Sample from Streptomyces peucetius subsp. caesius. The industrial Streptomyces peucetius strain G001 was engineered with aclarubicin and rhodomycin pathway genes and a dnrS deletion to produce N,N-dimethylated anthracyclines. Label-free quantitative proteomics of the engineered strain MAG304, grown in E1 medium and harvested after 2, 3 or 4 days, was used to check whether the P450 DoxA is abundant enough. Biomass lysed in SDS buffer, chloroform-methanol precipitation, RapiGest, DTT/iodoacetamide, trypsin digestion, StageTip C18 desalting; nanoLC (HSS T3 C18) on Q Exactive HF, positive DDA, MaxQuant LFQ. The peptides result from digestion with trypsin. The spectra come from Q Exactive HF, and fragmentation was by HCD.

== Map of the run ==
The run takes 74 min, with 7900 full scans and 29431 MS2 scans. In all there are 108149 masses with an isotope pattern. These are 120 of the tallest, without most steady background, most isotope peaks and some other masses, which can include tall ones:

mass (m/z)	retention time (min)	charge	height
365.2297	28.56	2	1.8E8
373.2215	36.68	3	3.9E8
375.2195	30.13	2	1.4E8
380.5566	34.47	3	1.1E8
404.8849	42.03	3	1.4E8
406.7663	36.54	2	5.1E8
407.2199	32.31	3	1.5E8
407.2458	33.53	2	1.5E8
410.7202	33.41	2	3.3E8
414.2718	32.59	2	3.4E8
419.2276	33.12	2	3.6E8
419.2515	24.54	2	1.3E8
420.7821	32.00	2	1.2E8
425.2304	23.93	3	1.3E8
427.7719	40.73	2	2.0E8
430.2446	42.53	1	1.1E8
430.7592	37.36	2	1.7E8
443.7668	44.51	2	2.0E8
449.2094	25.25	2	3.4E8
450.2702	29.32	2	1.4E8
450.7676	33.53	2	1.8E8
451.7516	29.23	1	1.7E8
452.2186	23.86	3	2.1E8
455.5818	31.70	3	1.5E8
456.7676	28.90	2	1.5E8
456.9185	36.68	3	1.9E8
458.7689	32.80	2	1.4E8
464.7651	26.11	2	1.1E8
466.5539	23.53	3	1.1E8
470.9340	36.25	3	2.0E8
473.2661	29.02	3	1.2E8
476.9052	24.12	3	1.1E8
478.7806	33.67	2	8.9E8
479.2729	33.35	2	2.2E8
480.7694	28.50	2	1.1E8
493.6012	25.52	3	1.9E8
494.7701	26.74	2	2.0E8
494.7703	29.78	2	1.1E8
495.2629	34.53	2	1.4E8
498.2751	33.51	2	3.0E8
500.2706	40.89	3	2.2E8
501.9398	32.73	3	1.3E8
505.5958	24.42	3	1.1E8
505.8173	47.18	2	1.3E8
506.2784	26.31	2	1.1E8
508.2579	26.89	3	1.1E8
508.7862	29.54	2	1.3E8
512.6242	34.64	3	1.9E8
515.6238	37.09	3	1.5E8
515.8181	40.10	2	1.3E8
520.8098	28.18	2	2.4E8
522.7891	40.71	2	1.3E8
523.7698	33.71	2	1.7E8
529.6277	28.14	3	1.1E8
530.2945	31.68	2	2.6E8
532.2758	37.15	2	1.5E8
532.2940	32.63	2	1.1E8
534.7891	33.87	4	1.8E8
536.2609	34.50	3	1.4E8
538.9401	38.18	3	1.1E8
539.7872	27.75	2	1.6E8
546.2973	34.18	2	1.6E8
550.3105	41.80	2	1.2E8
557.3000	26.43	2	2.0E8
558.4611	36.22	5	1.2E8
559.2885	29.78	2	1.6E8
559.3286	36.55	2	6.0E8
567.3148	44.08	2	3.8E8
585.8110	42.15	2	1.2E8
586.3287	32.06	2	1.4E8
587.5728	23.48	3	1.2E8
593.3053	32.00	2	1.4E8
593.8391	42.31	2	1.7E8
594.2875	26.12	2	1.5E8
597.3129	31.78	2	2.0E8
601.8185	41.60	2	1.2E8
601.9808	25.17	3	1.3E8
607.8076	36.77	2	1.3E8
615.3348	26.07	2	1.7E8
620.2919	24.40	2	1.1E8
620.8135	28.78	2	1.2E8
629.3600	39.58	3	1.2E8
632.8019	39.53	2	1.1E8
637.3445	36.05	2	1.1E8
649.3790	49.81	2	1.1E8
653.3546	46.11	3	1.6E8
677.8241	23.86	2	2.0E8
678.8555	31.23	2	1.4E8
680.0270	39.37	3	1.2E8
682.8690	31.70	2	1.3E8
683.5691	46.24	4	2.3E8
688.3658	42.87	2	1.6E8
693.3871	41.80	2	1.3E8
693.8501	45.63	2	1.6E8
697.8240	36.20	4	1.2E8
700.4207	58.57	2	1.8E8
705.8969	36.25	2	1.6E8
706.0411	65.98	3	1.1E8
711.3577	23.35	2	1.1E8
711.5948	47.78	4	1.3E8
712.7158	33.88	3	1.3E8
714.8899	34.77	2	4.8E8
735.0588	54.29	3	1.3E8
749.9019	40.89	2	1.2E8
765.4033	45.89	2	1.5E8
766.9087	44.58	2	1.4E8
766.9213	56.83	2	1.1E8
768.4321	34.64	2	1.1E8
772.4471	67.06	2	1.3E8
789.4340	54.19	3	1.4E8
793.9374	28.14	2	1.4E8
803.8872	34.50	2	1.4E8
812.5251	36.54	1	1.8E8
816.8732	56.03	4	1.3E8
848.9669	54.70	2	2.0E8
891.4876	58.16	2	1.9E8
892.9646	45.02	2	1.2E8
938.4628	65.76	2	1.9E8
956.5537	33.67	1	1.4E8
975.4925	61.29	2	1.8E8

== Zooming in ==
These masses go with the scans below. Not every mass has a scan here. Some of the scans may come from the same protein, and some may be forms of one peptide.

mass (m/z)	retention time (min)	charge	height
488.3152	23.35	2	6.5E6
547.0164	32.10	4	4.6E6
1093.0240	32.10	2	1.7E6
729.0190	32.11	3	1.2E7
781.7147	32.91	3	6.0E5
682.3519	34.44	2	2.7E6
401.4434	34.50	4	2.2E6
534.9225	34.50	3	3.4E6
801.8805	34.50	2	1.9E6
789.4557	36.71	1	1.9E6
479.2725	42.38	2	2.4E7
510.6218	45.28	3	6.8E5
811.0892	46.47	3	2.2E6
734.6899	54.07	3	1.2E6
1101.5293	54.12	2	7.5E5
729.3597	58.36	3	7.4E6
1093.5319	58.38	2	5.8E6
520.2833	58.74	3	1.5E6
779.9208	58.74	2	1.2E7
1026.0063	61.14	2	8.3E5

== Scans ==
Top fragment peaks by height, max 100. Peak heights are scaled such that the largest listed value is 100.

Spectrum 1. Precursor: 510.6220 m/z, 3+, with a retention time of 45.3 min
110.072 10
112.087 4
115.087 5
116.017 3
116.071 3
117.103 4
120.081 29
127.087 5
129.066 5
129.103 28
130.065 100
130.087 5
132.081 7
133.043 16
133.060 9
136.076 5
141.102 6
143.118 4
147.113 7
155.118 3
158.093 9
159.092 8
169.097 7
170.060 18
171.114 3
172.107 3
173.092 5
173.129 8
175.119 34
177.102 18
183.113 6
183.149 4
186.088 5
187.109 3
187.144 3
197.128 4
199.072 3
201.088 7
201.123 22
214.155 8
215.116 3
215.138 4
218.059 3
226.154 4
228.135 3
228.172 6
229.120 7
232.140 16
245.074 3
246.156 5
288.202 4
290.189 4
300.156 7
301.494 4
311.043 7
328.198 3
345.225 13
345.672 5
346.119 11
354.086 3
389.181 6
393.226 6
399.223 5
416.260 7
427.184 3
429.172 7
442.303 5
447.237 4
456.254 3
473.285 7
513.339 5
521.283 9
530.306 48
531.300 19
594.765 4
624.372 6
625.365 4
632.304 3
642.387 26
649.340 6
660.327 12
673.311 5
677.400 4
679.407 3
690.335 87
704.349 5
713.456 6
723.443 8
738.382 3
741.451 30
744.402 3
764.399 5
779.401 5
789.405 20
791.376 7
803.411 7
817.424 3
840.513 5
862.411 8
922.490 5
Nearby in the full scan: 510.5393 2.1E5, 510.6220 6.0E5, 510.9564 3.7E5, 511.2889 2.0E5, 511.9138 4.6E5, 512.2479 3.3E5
Matched peaks: 175.12 is y1 +R, 232.14 is y2 +G, 345.23 is y3 +L, 473.29 is y4 +Q, 530.31 is y5 +G, 690.34 is y6 +C[Carbamidomethyl], 345.67 is y6^2+, 789.41 is y7 +V, 442.30 is b4, 513.34 is b5 +A, 642.39 is b6 +E, 741.45 is b7 +V, 840.51 is b8 +V, 158.09 is y1-17, 215.12 is y2-17, 328.20 is y3-17, 456.25 is y4-17, 673.31 is y6-17, 624.37 is b6-18, 723.44 is b7-18, 713.46 is a7, 300.16 is internal VAE, 346.12 is internal C[Carbamidomethyl]GQ, 399.22 is internal VAEV, 112.09 is imm(R-17), 133.04 is imm(C(cam))
Putative peptide: KTLVAEVVC[Carbamidomethyl]GQLGR, probability 99%
From: HipA-like kinase domain-containing protein (OGH68_05400, A0ABY6I1W4)

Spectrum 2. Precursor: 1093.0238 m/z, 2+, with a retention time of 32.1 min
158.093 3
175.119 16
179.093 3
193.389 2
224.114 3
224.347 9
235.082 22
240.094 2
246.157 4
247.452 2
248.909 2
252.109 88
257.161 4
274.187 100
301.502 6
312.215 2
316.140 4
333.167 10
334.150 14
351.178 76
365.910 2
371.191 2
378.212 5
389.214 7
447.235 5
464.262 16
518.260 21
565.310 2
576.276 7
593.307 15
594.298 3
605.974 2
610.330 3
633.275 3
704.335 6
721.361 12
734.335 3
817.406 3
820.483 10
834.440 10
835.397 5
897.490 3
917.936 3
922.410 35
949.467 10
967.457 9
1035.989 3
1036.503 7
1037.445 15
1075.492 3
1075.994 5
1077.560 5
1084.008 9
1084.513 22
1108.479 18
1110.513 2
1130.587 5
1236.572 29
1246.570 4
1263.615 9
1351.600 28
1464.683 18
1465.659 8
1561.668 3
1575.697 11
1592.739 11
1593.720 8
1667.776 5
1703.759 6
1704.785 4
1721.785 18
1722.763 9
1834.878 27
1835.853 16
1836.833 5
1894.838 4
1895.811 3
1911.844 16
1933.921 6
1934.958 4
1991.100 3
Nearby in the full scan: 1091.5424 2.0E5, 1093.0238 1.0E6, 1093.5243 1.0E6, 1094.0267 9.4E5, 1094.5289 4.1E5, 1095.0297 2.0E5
Matched peaks: 175.12 is y1 +R, 274.19 is y2 +V, 389.21 is y3 +D, 518.26 is y4 +E, 633.28 is y5 +D, 734.34 is y6 +T, 922.41 is y8 +ST, 1037.45 is y9 +D, 1108.48 is y10 +A, 1236.57 is y11 +K, 1351.60 is y12 +D, 1464.68 is y13 +L, 1592.74 is y14 +Q, 1721.79 is y15 +E, 1834.88 is y16 +L, 917.94 is y16^2+, 1933.92 is y17 +V, 967.46 is y17^2+, 1035.99 is y18^2+ +H, 252.11 is b2 +NH, 351.18 is b3 +V, 464.26 is b4 +L, 593.31 is b5 +E, 721.36 is b6 +Q, 834.44 is b7 +L, 949.47 is b8 +D, 1077.56 is b9 +K, 1263.62 is b11 +AD, 1667.78 is b15, 1911.84 is b17 +ED, 158.09 is y1-17, 257.16 is y2-17, 1575.70 is y14-17, 1703.76 is y15-18, 1704.79 is y15-17, 235.08 is b2-17, 333.17 is b3-18, 334.15 is b3-17, 447.24 is b4-17, 576.28 is b5-17, 704.34 is b6-17, 817.41 is b7-17, 1130.59 is b10-18, 1894.84 is b17-17, 224.11 is a2, 565.31 is a5, 1084.01 is prec-18^2+, 1084.51 is prec-17^2+, 371.19 is internal LEQ
Putative peptide: NHVLEQLDKADSTTDEDVR, probability 99%
From: NAD(P)/FAD-dependent oxidoreductase (OGH68_14210, A0ABY6I8F8)

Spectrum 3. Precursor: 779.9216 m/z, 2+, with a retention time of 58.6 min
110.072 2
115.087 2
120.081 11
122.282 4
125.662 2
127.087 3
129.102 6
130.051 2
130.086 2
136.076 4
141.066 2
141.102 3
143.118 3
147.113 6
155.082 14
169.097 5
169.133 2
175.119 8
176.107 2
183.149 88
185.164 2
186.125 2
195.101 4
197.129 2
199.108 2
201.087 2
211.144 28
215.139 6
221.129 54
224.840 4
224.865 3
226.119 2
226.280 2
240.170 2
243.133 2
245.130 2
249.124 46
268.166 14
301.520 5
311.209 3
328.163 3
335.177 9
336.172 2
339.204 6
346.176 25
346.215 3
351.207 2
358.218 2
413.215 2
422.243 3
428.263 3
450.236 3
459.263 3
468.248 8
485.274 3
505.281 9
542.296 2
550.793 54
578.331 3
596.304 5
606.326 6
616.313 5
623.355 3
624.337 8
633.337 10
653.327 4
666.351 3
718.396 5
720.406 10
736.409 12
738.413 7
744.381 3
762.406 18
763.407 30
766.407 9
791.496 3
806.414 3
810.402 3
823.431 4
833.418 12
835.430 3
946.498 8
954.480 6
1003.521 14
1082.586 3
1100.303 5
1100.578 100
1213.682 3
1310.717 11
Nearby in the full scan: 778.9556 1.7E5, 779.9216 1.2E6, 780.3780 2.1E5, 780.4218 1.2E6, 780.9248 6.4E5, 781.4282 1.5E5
Matched peaks: 147.11 is y1 +K, 335.18 is y3 +GM, 505.28 is y5 +GI, 633.34 is y6 +Q, 833.42 is y8 +AE, 946.50 is y9 +L, 1003.52 is y10 +G, 1100.58 is y11 +P, 550.79 is y11^2+, 1310.72 is y13 +PI, 249.12 is b2 +TF, 346.18 is b3 +P, 459.26 is b4 +I, 129.10 is y1-18, 130.09 is y1-17, 616.31 is y6-17, 744.38 is y7-18, 328.16 is b3-18, 221.13 is a2, 127.09 is internal PG-28, 155.08 is internal PG, 183.15 is internal PI-28, 201.09 is internal AE, 211.14 is internal PI, 245.13 is internal FP, 268.17 is internal IPG, 339.20 is internal PGLA, 468.25 is internal PGLAE, 596.30 is internal PGLAEQ, 120.08 is imm(F)
Putative peptide: TFPIPGLAEQGIGMK, probability 99%
From: NAD(P)/FAD-dependent oxidoreductase (OGH68_14210, A0ABY6I8F8)

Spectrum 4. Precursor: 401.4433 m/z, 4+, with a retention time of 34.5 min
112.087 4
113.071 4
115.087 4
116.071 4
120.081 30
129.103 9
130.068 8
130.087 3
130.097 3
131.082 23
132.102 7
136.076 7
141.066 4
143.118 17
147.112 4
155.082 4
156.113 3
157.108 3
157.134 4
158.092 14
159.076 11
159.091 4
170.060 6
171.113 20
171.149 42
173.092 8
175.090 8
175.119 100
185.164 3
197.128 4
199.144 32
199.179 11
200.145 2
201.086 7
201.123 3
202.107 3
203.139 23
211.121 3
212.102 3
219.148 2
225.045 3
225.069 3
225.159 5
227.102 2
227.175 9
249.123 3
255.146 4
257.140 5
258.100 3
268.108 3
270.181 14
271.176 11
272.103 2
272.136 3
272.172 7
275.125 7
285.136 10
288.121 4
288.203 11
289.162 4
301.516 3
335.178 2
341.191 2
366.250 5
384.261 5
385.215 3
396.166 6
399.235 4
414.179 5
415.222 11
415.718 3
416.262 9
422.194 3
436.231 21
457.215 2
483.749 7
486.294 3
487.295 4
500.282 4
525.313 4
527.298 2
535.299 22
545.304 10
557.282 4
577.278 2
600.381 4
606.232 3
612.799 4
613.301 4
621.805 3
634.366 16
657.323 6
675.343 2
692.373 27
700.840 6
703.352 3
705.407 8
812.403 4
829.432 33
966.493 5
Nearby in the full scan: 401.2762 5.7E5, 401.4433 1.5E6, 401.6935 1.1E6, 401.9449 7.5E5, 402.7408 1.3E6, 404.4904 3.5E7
Matched peaks: 175.12 is y1 +R, 288.20 is y2 +L, 416.26 is y3 +Q, 545.30 is y4 +E, 692.37 is y5 +F, 829.43 is y6 +H, 415.22 is y6^2+, 966.49 is y7 +H, 483.75 is y7^2+, 557.28 is y8^2+ +F, 621.81 is y9^2+ +E, 657.32 is y10^2+ +A, 700.84 is y11^2+ +S, 157.11 is y1-18, 158.09 is y1-17, 271.18 is y2-17, 399.24 is y3-17, 527.30 is y4-18, 675.34 is y5-17, 812.40 is y6-17, 612.80 is y9-18^2+, 272.10 is b3-18, 175.09 is a2, 288.12 is internal SAE, 396.17 is internal EFH-18, 414.18 is internal EFH, 422.19 is internal FHH, 112.09 is imm(R-17), 120.08 is imm(F), 613.30 is y9-18^2+ 13C
Putative peptide: MASAEFHHFEQLR, probability 85% / MASAEFHHFEQIR, probability 15%
Leucine and isoleucine cannot be told apart here.

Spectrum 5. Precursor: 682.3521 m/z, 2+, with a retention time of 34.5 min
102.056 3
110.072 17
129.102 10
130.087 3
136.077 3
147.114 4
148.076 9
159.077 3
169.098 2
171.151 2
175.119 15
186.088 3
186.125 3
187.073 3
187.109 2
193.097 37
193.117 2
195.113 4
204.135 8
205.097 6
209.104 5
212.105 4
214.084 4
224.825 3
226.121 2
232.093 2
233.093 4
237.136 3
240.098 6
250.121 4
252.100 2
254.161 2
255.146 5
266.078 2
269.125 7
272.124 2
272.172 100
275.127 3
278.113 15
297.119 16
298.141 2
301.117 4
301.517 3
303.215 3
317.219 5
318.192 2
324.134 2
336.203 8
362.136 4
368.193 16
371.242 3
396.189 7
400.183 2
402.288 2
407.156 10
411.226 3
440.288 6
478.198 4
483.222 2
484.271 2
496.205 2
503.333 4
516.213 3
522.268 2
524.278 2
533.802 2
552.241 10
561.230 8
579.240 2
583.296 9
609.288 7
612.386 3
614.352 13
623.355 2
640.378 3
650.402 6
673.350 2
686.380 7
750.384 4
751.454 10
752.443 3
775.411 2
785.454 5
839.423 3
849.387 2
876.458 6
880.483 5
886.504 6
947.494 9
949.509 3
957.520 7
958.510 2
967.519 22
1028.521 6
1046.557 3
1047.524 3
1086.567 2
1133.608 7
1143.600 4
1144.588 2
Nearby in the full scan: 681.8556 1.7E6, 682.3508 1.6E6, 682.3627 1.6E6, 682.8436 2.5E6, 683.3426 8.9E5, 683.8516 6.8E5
Matched peaks: 175.12 is y1 +R, 272.17 is y2 +P, 686.38 is y6, 785.45 is y7 +V, 886.50 is y8 +T, 957.52 is y9 +A, 1086.57 is y10 +E, 1143.60 is y11 +G, 278.11 is b2 +[Carbamidomethyl]-YG, 407.16 is b3 +E, 478.20 is b4 +A, 579.24 is b5 +T, 254.16 is y2-18, 255.15 is y2-17, 561.23 is b5-18, 193.10 is a1, 250.12 is a2, 673.35 is prec-18^2+, 411.23 is internal VVDP, 102.06 is imm(E), 136.08 is imm(Y)
Putative peptide: [Carbamidomethyl]-YGEATVTVVDPR, probability 85%
From: NAD(P)/FAD-dependent oxidoreductase (OGH68_14210, A0ABY6I8F8)

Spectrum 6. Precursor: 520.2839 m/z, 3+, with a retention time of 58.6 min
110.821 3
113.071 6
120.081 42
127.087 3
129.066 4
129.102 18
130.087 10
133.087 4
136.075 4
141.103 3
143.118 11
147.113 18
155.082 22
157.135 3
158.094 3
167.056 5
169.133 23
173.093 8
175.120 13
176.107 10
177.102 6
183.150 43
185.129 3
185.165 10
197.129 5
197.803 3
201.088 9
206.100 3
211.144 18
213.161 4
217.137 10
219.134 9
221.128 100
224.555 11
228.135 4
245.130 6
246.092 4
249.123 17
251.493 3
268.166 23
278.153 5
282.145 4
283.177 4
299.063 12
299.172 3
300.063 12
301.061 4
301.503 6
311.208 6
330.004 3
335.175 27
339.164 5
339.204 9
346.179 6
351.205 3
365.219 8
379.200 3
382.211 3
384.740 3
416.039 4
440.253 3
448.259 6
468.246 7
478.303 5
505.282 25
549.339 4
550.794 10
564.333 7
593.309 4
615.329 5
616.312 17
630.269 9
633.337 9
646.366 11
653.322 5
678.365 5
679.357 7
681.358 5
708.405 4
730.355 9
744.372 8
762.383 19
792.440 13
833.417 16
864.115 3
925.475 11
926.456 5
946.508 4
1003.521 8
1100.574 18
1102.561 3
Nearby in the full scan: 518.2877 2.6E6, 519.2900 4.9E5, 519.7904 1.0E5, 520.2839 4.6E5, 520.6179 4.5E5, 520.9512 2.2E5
The same neutral mass as scan 3, at another charge and at about the same time. Shared peaks include that scan's y3, y5, y6, y8, y9, y10, y11 and y11^2+.
Matched peaks: 147.11 is y1 +K, 278.15 is y2 +M, 335.18 is y3 +G, 448.26 is y4 +I, 505.28 is y5 +G, 633.34 is y6 +Q, 762.38 is y7 +E, 833.42 is y8 +A, 946.51 is y9 +L, 1003.52 is y10 +G, 1100.57 is y11 +P, 550.79 is y11^2+, 249.12 is b2 +TF, 346.18 is b3 +P, 129.10 is y1-18, 130.09 is y1-17, 616.31 is y6-17, 744.37 is y7-18, 708.41 is b7-18, 221.13 is a2, 127.09 is internal PG-28, 155.08 is internal PG, 157.14 is internal LA-28, 173.09 is internal AE-28, 183.15 is internal PI-28, 185.13 is internal LA, 201.09 is internal AE, 211.14 is internal PI, 228.14 is internal GIG, 245.13 is internal FP, 268.17 is internal IPG, 299.17 is internal QGI, 339.20 is internal PGLA, 365.22 is internal PIPG, 468.25 is internal PGLAE, 478.30 is internal PIPGL, 549.34 is internal PIPGLA, 120.08 is imm(F)
Putative peptide: TFPIPGLAEQGIGMK, probability 99%
From: NAD(P)/FAD-dependent oxidoreductase (OGH68_14210, A0ABY6I8F8)

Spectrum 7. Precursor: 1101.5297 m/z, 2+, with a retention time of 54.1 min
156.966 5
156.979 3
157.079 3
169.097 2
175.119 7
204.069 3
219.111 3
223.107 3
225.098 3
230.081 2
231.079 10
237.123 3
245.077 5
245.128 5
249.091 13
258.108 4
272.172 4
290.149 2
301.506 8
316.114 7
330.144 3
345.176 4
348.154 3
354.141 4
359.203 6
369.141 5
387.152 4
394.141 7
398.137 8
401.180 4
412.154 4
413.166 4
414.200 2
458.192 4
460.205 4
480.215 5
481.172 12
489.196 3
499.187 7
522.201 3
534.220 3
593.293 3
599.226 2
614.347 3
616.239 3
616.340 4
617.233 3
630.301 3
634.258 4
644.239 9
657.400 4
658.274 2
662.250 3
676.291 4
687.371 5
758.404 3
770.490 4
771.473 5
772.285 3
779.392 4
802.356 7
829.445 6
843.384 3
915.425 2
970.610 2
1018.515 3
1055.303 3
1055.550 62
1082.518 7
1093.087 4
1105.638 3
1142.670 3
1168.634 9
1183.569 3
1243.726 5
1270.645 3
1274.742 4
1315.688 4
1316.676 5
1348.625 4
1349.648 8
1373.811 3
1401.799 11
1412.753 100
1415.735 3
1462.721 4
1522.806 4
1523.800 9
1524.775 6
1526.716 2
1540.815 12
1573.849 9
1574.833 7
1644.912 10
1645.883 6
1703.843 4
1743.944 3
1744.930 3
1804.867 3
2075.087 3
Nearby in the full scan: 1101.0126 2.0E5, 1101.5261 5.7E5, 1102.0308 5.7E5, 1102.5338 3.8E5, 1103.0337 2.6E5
Matched peaks: 175.12 is y1 +R, 272.17 is y2 +P, 359.20 is y3 +S, 616.34 is y6 +GSI, 687.37 is y7 +A, 758.40 is y8 +A, 829.45 is y9 +A, 1055.55 is y11 +PE, 1168.63 is y12 +L, 1315.69 is y13 +F, 1412.75 is y14 +P, 1540.82 is y15 +Q, 1703.84 is y16 +Y, 398.14 is b3 +SYM[Oxidation], 499.19 is b4 +T, 662.25 is b5 +Y, 1522.81 is y15-18, 1523.80 is y15-17, 481.17 is b4-18, 644.24 is b5-18, 772.29 is b6-18, 223.11 is a2, 231.08 is internal M[Oxidation]T-18, 245.13 is internal PF, 249.09 is internal M[Oxidation]T, 394.14 is internal YM[Oxidation]T-18, 412.15 is internal YM[Oxidation]T
Putative peptide: SYM[Oxidation]TYQPFLPEAAAGSISPR, probability 99%
From: NAD(P)/FAD-dependent oxidoreductase (OGH68_14210, A0ABY6I8F8)
Another precursor seems to contribute: KTDDVAGDGTTTATVLAQALVR (2+, m/z 1102.09): 345.18 is b3, 460.21 is b4, 657.40 is y6, 770.49 is y7, 802.36 is b8, 1401.80 is y14, 1573.85 is y16

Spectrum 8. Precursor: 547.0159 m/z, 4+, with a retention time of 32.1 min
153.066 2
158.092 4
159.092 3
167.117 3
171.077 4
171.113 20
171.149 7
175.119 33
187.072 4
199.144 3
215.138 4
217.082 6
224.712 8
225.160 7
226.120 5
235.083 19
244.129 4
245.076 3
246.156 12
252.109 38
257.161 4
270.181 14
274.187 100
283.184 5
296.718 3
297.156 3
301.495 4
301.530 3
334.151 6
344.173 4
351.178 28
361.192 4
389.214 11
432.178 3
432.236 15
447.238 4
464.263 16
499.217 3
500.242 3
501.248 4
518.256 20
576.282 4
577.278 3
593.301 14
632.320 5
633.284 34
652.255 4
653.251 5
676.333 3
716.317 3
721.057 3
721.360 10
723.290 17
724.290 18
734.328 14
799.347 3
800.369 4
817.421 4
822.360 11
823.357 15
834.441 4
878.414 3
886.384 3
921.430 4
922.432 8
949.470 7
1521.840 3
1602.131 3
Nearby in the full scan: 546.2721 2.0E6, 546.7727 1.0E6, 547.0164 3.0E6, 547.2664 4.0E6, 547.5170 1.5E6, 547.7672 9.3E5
The same neutral mass as scan 2, in a different charge state and at about the same time. Recurring here: scan 2's b7, b8, y1, y2, y3, y4, y5 and y6.
Matched peaks: 175.12 is y1 +R, 274.19 is y2 +V, 389.21 is y3 +D, 518.26 is y4 +E, 633.28 is y5 +D, 734.33 is y6 +T, 252.11 is b2 +NH, 351.18 is b3 +V, 464.26 is b4 +L, 593.30 is b5 +E, 297.16 is b5^2+, 721.36 is b6 +Q, 834.44 is b7 +L, 949.47 is b8 +D, 632.32 is b11^2+ +KAD, 158.09 is y1-17, 257.16 is y2-17, 500.24 is y4-18, 716.32 is y6-18, 235.08 is b2-17, 334.15 is b3-17, 447.24 is b4-17, 576.28 is b5-17, 817.42 is b7-17, 187.07 is internal AD, 217.08 is internal TD, 244.13 is internal DK, 245.08 is internal DE
Putative peptide: NHVLEQLDKADSTTDEDVR, probability 99%
From: NAD(P)/FAD-dependent oxidoreductase (OGH68_14210, A0ABY6I8F8)

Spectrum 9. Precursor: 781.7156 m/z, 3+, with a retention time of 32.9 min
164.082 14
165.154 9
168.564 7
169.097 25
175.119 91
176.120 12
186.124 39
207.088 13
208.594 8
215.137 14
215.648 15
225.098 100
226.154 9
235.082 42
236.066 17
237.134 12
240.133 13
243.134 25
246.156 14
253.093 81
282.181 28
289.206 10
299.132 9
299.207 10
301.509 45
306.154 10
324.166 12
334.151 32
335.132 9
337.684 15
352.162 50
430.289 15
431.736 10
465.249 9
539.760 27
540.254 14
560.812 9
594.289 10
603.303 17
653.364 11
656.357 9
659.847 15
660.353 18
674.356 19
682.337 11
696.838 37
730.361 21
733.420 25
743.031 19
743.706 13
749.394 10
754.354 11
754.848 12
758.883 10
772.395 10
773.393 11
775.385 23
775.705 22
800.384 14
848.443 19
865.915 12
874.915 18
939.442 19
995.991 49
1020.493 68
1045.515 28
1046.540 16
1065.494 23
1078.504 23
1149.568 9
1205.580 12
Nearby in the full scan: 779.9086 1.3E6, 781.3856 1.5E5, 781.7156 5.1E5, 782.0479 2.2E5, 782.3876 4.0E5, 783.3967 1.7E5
Matched peaks: 175.12 is y1 +R, 430.29 is y3 +VR, 215.65 is y3^2+, 674.36 is y5 +ED, 337.68 is y5^2+, 1078.50 is y9, 539.76 is y9^2+, 696.84 is y12^2+ +KAD, 754.35 is y13^2+ +D, 874.92 is y15^2+ +QL, 939.44 is y16^2+ +E, 995.99 is y17^2+ +L, 1045.52 is y18^2+ +V, 253.09 is b2 +N[Deamidated]H, 352.16 is b3 +V, 465.25 is b4 +L, 594.29 is b5 +E, 656.36 is y5-18, 865.92 is y15-18^2+, 235.08 is b2-18, 236.07 is b2-17, 334.15 is b3-18, 335.13 is b3-17, 225.10 is a2, 324.17 is a3, 775.39 is prec-18^3+, 775.71 is prec-17^3+, 215.14 is internal LE-28, 237.13 is internal HV, 243.13 is internal LE, 176.12 is y1 13C
Putative peptide: N[Deamidated]HVLEQLDKADSTTDEDVRR picked at isotope +1, probability 90%
From: NAD(P)/FAD-dependent oxidoreductase (OGH68_14210, A0ABY6I8F8)

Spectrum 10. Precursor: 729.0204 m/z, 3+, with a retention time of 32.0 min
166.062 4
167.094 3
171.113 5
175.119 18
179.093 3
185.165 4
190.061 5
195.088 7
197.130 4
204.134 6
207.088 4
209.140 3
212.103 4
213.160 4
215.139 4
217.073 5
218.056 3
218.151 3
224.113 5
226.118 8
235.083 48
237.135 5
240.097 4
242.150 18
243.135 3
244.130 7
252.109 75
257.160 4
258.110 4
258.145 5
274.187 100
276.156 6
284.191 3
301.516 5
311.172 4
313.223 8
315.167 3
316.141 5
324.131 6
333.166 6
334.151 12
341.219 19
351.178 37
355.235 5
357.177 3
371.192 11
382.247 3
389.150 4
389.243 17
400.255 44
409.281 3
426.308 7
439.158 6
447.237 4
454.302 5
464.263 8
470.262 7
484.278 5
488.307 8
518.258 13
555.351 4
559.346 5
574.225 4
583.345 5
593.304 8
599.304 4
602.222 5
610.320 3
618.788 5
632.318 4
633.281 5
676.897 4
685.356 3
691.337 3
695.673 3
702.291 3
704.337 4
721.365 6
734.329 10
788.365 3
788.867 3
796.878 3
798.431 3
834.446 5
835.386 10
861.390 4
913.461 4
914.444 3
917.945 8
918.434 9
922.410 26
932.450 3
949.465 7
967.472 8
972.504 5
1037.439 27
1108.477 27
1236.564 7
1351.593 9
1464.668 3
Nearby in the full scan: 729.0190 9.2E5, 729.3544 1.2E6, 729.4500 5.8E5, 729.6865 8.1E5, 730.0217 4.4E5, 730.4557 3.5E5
The same neutral mass as scan 8, in a different charge state and at about the same time. The peaks in common include that scan's b7, b8, b11^2+, y1, y2, y4, y5 and y6.
Matched peaks: 175.12 is y1 +R, 274.19 is y2 +V, 518.26 is y4 +ED, 633.28 is y5 +D, 734.33 is y6 +T, 835.39 is y7 +T, 922.41 is y8 +S, 1037.44 is y9 +D, 1108.48 is y10 +A, 1236.56 is y11 +K, 618.79 is y11^2+, 1351.59 is y12 +D, 1464.67 is y13 +L, 796.88 is y14^2+ +Q, 861.39 is y15^2+ +E, 917.95 is y16^2+ +L, 967.47 is y17^2+ +V, 252.11 is b2 +NH, 351.18 is b3 +V, 464.26 is b4 +L, 593.30 is b5 +E, 721.37 is b6 +Q, 834.45 is b7 +L, 949.47 is b8 +D, 632.32 is b11^2+ +KAD, 257.16 is y2-17, 788.37 is y14-17^2+, 235.08 is b2-17, 333.17 is b3-18, 334.15 is b3-17, 447.24 is b4-17, 704.34 is b6-17, 932.45 is b8-17, 224.11 is a2, 185.17 is internal VL-28, 209.14 is internal HV-28, 213.16 is internal VL, 215.14 is internal LE-28, 237.14 is internal HV, 240.10 is internal EQ-18, 242.15 is internal QL, 243.14 is internal LE, 244.13 is internal DK, 258.11 is internal EQ, 315.17 is internal DKA, 357.18 is internal QLD, 371.19 is internal LEQ, 470.26 is internal VLEQ, 484.28 is internal LEQL, 788.87 is y14-17^2+ 13C
Putative peptide: NHVLEQLDKADSTTDEDVR, probability 99%
From: NAD(P)/FAD-dependent oxidoreductase (OGH68_14210, A0ABY6I8F8)

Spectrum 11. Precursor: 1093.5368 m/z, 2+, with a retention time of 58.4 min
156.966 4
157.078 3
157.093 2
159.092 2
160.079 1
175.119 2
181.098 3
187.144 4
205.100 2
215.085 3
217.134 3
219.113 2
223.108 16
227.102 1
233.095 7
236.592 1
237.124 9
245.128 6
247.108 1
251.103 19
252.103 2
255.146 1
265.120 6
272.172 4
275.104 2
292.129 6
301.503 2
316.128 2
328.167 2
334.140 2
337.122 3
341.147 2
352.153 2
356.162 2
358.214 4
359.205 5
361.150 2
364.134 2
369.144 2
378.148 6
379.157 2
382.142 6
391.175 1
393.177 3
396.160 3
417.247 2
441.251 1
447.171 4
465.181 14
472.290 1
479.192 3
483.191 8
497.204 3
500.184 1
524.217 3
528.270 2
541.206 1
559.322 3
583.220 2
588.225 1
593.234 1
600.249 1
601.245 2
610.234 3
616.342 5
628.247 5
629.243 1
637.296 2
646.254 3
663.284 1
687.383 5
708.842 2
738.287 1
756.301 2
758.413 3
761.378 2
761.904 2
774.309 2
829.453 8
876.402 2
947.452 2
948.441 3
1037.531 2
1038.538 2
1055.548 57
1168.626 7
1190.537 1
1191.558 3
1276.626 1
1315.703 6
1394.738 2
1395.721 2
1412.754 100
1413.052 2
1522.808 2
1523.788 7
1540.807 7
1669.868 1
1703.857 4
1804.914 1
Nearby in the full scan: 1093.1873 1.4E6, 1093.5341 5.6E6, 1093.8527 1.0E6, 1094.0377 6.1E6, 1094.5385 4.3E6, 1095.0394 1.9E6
Against scan 7, the neutral mass is about 15.99 Da lighter. Shared peaks include that scan's y8, y9, y11, y12, y13, y14, y15 and y16. Moved by the same mass: that scan's b3 to 382.14, b4 to 483.19, b5 to 646.25.
Matched peaks: 175.12 is y1 +R, 272.17 is y2 +P, 359.21 is y3 +S, 472.29 is y4 +I, 559.32 is y5 +S, 616.34 is y6 +G, 687.38 is y7 +A, 758.41 is y8 +A, 829.45 is y9 +A, 1055.55 is y11 +PE, 528.27 is y11^2+, 1168.63 is y12 +L, 1315.70 is y13 +F, 1412.75 is y14 +P, 1540.81 is y15 +Q, 1703.86 is y16 +Y, 1804.91 is y17 +T, 251.10 is b2 +SY, 382.14 is b3 +M, 483.19 is b4 +T, 646.25 is b5 +Y, 774.31 is b6 +Q, 255.15 is y2-17, 1037.53 is y11-18, 1038.54 is y11-17, 1394.74 is y14-18, 1395.72 is y14-17, 1522.81 is y15-18, 1523.79 is y15-17, 761.90 is y15-18^2+, 233.10 is b2-18, 364.13 is b3-18, 465.18 is b4-18, 628.25 is b5-18, 756.30 is b6-18, 223.11 is a2, 217.13 is internal PF-28, 227.10 is internal PE, 237.12 is internal TY-28, 245.13 is internal PF, 247.11 is internal TY-18, 265.12 is internal TY, 292.13 is internal YQ, 358.21 is internal PFL, 378.15 is internal YMT-18, 393.18 is internal TYQ, 396.16 is internal YMT, 524.22 is internal MTYQ
Putative peptide: SYMTYQPFLPEAAAGSISPR, probability 99%
From: NAD(P)/FAD-dependent oxidoreductase (OGH68_14210, A0ABY6I8F8)

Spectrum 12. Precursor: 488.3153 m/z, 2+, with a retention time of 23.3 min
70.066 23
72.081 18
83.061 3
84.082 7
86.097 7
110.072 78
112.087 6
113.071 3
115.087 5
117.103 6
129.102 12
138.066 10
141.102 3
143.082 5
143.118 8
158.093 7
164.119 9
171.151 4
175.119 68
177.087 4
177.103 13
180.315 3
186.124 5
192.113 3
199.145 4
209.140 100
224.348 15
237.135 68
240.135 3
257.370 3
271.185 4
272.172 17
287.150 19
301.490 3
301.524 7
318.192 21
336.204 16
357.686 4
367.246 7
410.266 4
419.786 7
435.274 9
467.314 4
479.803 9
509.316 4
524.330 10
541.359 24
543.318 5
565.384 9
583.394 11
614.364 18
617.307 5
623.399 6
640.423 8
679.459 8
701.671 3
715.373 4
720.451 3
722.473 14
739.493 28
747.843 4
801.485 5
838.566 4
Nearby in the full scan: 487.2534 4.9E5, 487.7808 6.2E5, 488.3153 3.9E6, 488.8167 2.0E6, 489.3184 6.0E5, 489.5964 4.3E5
Matched peaks: 175.12 is y1 +R, 541.36 is y4 +PLR, 271.19 is y4^2+, 640.42 is y5 +V, 739.49 is y6 +V, 838.57 is y7 +V, 419.79 is y7^2+, 237.14 is b2 +HV, 336.20 is b3 +V, 435.27 is b4 +V, 158.09 is y1-17, 524.33 is y4-17, 623.40 is y5-17, 722.47 is y6-17, 318.19 is b3-18, 209.14 is a2, 479.80 is prec-17^2+, 171.15 is internal VV-28, 199.15 is internal VV, 367.25 is internal PLR, 70.07 is imm(P), 72.08 is imm(V), 86.10 is imm(L/I), 110.07 is imm(H), 112.09 is imm(R-17)
Putative peptide: HVVVPLRR, probability 99%
From: NAD(P)/FAD-dependent oxidoreductase (OGH68_14210, A0ABY6I8F8)

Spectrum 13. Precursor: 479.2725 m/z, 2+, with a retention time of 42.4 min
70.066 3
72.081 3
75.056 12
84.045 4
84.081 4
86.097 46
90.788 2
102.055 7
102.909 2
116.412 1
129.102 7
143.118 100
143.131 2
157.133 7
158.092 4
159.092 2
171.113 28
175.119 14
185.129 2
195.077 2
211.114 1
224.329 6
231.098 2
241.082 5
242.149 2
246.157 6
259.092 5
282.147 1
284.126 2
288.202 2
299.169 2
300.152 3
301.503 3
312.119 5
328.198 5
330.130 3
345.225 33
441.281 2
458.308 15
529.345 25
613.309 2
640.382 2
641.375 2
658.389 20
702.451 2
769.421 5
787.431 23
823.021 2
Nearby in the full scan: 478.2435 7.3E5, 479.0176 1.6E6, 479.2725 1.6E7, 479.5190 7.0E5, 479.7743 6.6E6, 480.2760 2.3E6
Matched peaks: 175.12 is y1 +R, 288.20 is y2 +L, 345.23 is y3 +G, 458.31 is y4 +I, 529.35 is y5 +A, 658.39 is y6 +E, 787.43 is y7 +E, 171.11 is b2 +GI, 300.15 is b3 +E, 158.09 is y1-17, 328.20 is y3-17, 441.28 is y4-17, 640.38 is y6-18, 769.42 is y7-18, 282.15 is b3-18, 143.12 is a2, 157.13 is internal AI-28, 185.13 is internal AI, 231.10 is internal EE-28, 241.08 is internal EE-18, 242.15 is internal AIG, 259.09 is internal EE, 312.12 is internal EEA-18, 330.13 is internal EEA, 84.05 is imm(E-18), 86.10 is imm(L/I), 102.06 is imm(E)
Putative peptide: GIEEAIGLR, probability 99%
From: NAD(P)/FAD-dependent oxidoreductase (OGH68_14210, A0ABY6I8F8)

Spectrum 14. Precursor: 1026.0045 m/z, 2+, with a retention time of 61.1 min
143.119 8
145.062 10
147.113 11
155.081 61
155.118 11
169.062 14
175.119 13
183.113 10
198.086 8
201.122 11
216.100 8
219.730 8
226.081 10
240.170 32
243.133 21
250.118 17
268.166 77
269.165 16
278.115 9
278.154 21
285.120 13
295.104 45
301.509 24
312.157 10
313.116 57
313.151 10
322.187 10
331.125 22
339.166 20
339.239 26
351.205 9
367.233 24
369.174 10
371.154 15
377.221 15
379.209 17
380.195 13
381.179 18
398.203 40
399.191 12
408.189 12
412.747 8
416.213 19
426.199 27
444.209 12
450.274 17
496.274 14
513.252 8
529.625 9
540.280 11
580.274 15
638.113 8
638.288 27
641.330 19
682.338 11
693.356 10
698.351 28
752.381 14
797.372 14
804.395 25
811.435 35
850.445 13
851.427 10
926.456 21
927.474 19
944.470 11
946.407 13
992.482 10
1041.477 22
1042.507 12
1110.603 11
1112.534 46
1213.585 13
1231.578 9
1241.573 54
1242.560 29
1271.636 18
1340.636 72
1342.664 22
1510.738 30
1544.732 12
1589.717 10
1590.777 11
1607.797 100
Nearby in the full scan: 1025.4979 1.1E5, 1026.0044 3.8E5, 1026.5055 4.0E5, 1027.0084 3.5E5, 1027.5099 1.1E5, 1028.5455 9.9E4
Matched peaks: 147.11 is y1 +K, 278.15 is y2 +M, 377.22 is y3 +V, 540.28 is y4 +Y, 641.33 is y5 +T, 698.35 is y6 +G, 811.44 is y7 +L, 926.46 is y8 +D, 1041.48 is y9 +D, 1112.53 is y10 +A, 1241.57 is y11 +E, 1340.64 is y12 +V, 1510.74 is y14 +GI, 1607.80 is y15 +P, 804.40 is y15^2+, 331.13 is b4, 444.21 is b5 +L, 1590.78 is y15-17, 169.06 is b2-18, 226.08 is b3-18, 313.12 is b4-18, 426.20 is b5-18, 580.27 is b7-18, 693.36 is b8-18, 216.10 is a3, 416.21 is a5, 145.06 is internal GS, 155.08 is internal PG, 183.11 is internal SL-18, 201.12 is internal SL, 268.17 is internal LPG, 367.23 is internal PGIV, 496.27 is internal PGIVE
Putative peptide: EGGSLPGIVEADDLGTYVMK, probability 95%
From: HipA-like kinase domain-containing protein (OGH68_05400, A0ABY6I1W4)

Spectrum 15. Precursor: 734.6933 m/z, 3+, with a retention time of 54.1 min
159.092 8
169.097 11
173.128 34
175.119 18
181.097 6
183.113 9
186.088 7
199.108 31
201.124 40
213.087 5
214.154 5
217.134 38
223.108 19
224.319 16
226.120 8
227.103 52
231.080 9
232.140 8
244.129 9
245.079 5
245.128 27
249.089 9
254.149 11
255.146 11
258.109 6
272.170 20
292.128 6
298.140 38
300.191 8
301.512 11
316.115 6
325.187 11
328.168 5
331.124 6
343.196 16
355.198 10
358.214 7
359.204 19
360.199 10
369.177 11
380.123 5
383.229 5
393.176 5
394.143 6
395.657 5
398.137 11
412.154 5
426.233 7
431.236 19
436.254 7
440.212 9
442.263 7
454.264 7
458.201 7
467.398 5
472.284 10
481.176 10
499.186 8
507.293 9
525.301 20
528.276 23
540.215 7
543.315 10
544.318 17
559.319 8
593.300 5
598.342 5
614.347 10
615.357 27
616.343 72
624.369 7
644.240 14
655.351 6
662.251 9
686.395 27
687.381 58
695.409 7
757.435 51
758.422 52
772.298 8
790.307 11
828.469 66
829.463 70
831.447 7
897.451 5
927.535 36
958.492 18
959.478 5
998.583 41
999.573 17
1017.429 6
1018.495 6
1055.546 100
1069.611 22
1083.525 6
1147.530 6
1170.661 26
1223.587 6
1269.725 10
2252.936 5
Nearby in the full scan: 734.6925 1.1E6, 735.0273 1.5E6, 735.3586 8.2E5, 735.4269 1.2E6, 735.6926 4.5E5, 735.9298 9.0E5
Same neutral mass as scan 7, in a different charge state and at about the same time. Shared peaks include scan 7's y1, y2, y3, y6, y7, y8, y9 and y11.
Matched peaks: 175.12 is y1 +R, 272.17 is y2 +P, 359.20 is y3 +S, 472.28 is y4 +I, 559.32 is y5 +S, 616.34 is y6 +G, 687.38 is y7 +A, 758.42 is y8 +A, 829.46 is y9 +A, 958.49 is y10 +E, 1055.55 is y11 +P, 528.28 is y11^2+, 398.14 is b3 +SYM[Oxidation], 499.19 is b4 +T, 662.25 is b5 +Y, 790.31 is b6 +Q, 1147.53 is b9 +PFL, 255.15 is y2-17, 598.34 is y6-18, 380.12 is b3-18, 481.18 is b4-18, 644.24 is b5-18, 772.30 is b6-18, 223.11 is a2, 298.14 is internal PEA, 358.21 is internal PFL, 369.18 is internal PEAA, 393.18 is internal TYQ, 394.14 is internal YM[Oxidation]T-18, 412.15 is internal YM[Oxidation]T, 440.21 is internal PEAAA, 540.22 is internal M[Oxidation]TYQ
Putative peptide: SYM[Oxidation]TYQPFLPEAAAGSISPR, probability 99%
From: NAD(P)/FAD-dependent oxidoreductase (OGH68_14210, A0ABY6I8F8)

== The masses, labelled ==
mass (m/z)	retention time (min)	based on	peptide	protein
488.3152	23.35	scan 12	HVVVPLRR	NAD(P)/FAD-dependent oxidoreductase (A0ABY6I8F8)
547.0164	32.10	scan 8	NHVLEQLDKADSTTDEDVR	NAD(P)/FAD-dependent oxidoreductase (A0ABY6I8F8)
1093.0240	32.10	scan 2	NHVLEQLDKADSTTDEDVR	NAD(P)/FAD-dependent oxidoreductase (A0ABY6I8F8)
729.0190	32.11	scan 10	NHVLEQLDKADSTTDEDVR	NAD(P)/FAD-dependent oxidoreductase (A0ABY6I8F8)
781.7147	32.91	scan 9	N[Deamidated]HVLEQLDKADSTTDEDVRR picked at isotope +1	NAD(P)/FAD-dependent oxidoreductase (A0ABY6I8F8)
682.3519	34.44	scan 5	[Carbamidomethyl]-YGEATVTVVDPR	NAD(P)/FAD-dependent oxidoreductase (A0ABY6I8F8)
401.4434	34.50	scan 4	MASAEFHHFEQLR	-
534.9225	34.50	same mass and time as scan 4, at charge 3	MASAEFHHFEQLR	-
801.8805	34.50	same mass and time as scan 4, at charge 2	MASAEFHHFEQLR	-
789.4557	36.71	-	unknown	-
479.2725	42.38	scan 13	GIEEAIGLR	NAD(P)/FAD-dependent oxidoreductase (A0ABY6I8F8)
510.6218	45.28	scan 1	KTLVAEVVC[Carbamidomethyl]GQLGR	HipA-like kinase domain-containing protein (A0ABY6I1W4)
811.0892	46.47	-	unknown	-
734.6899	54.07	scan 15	SYM[Oxidation]TYQPFLPEAAAGSISPR	NAD(P)/FAD-dependent oxidoreductase (A0ABY6I8F8)
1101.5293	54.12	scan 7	SYM[Oxidation]TYQPFLPEAAAGSISPR	NAD(P)/FAD-dependent oxidoreductase (A0ABY6I8F8)
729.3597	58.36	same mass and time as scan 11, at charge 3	SYMTYQPFLPEAAAGSISPR	NAD(P)/FAD-dependent oxidoreductase (A0ABY6I8F8)
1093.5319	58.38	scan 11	SYMTYQPFLPEAAAGSISPR	NAD(P)/FAD-dependent oxidoreductase (A0ABY6I8F8)
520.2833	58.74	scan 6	TFPIPGLAEQGIGMK	NAD(P)/FAD-dependent oxidoreductase (A0ABY6I8F8)
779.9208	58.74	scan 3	TFPIPGLAEQGIGMK	NAD(P)/FAD-dependent oxidoreductase (A0ABY6I8F8)
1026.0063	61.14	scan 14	EGGSLPGIVEADDLGTYVMK	HipA-like kinase domain-containing protein (A0ABY6I1W4)

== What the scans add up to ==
- Scans 1 and 14: 2 peptides of HipA-like kinase domain-containing protein (OGH68_05400, A0ABY6I1W4). These scans cover residues 16-35 and 44-57 of its 284 residues.
- Scans 2, 3, 5, 6, 7, 8, 9, 10, 11, 12, 13 and 15: 7 peptides of NAD(P)/FAD-dependent oxidoreductase (OGH68_14210, A0ABY6I8F8). These scans cover residues 31-70 and 119-162 of its 459 residues.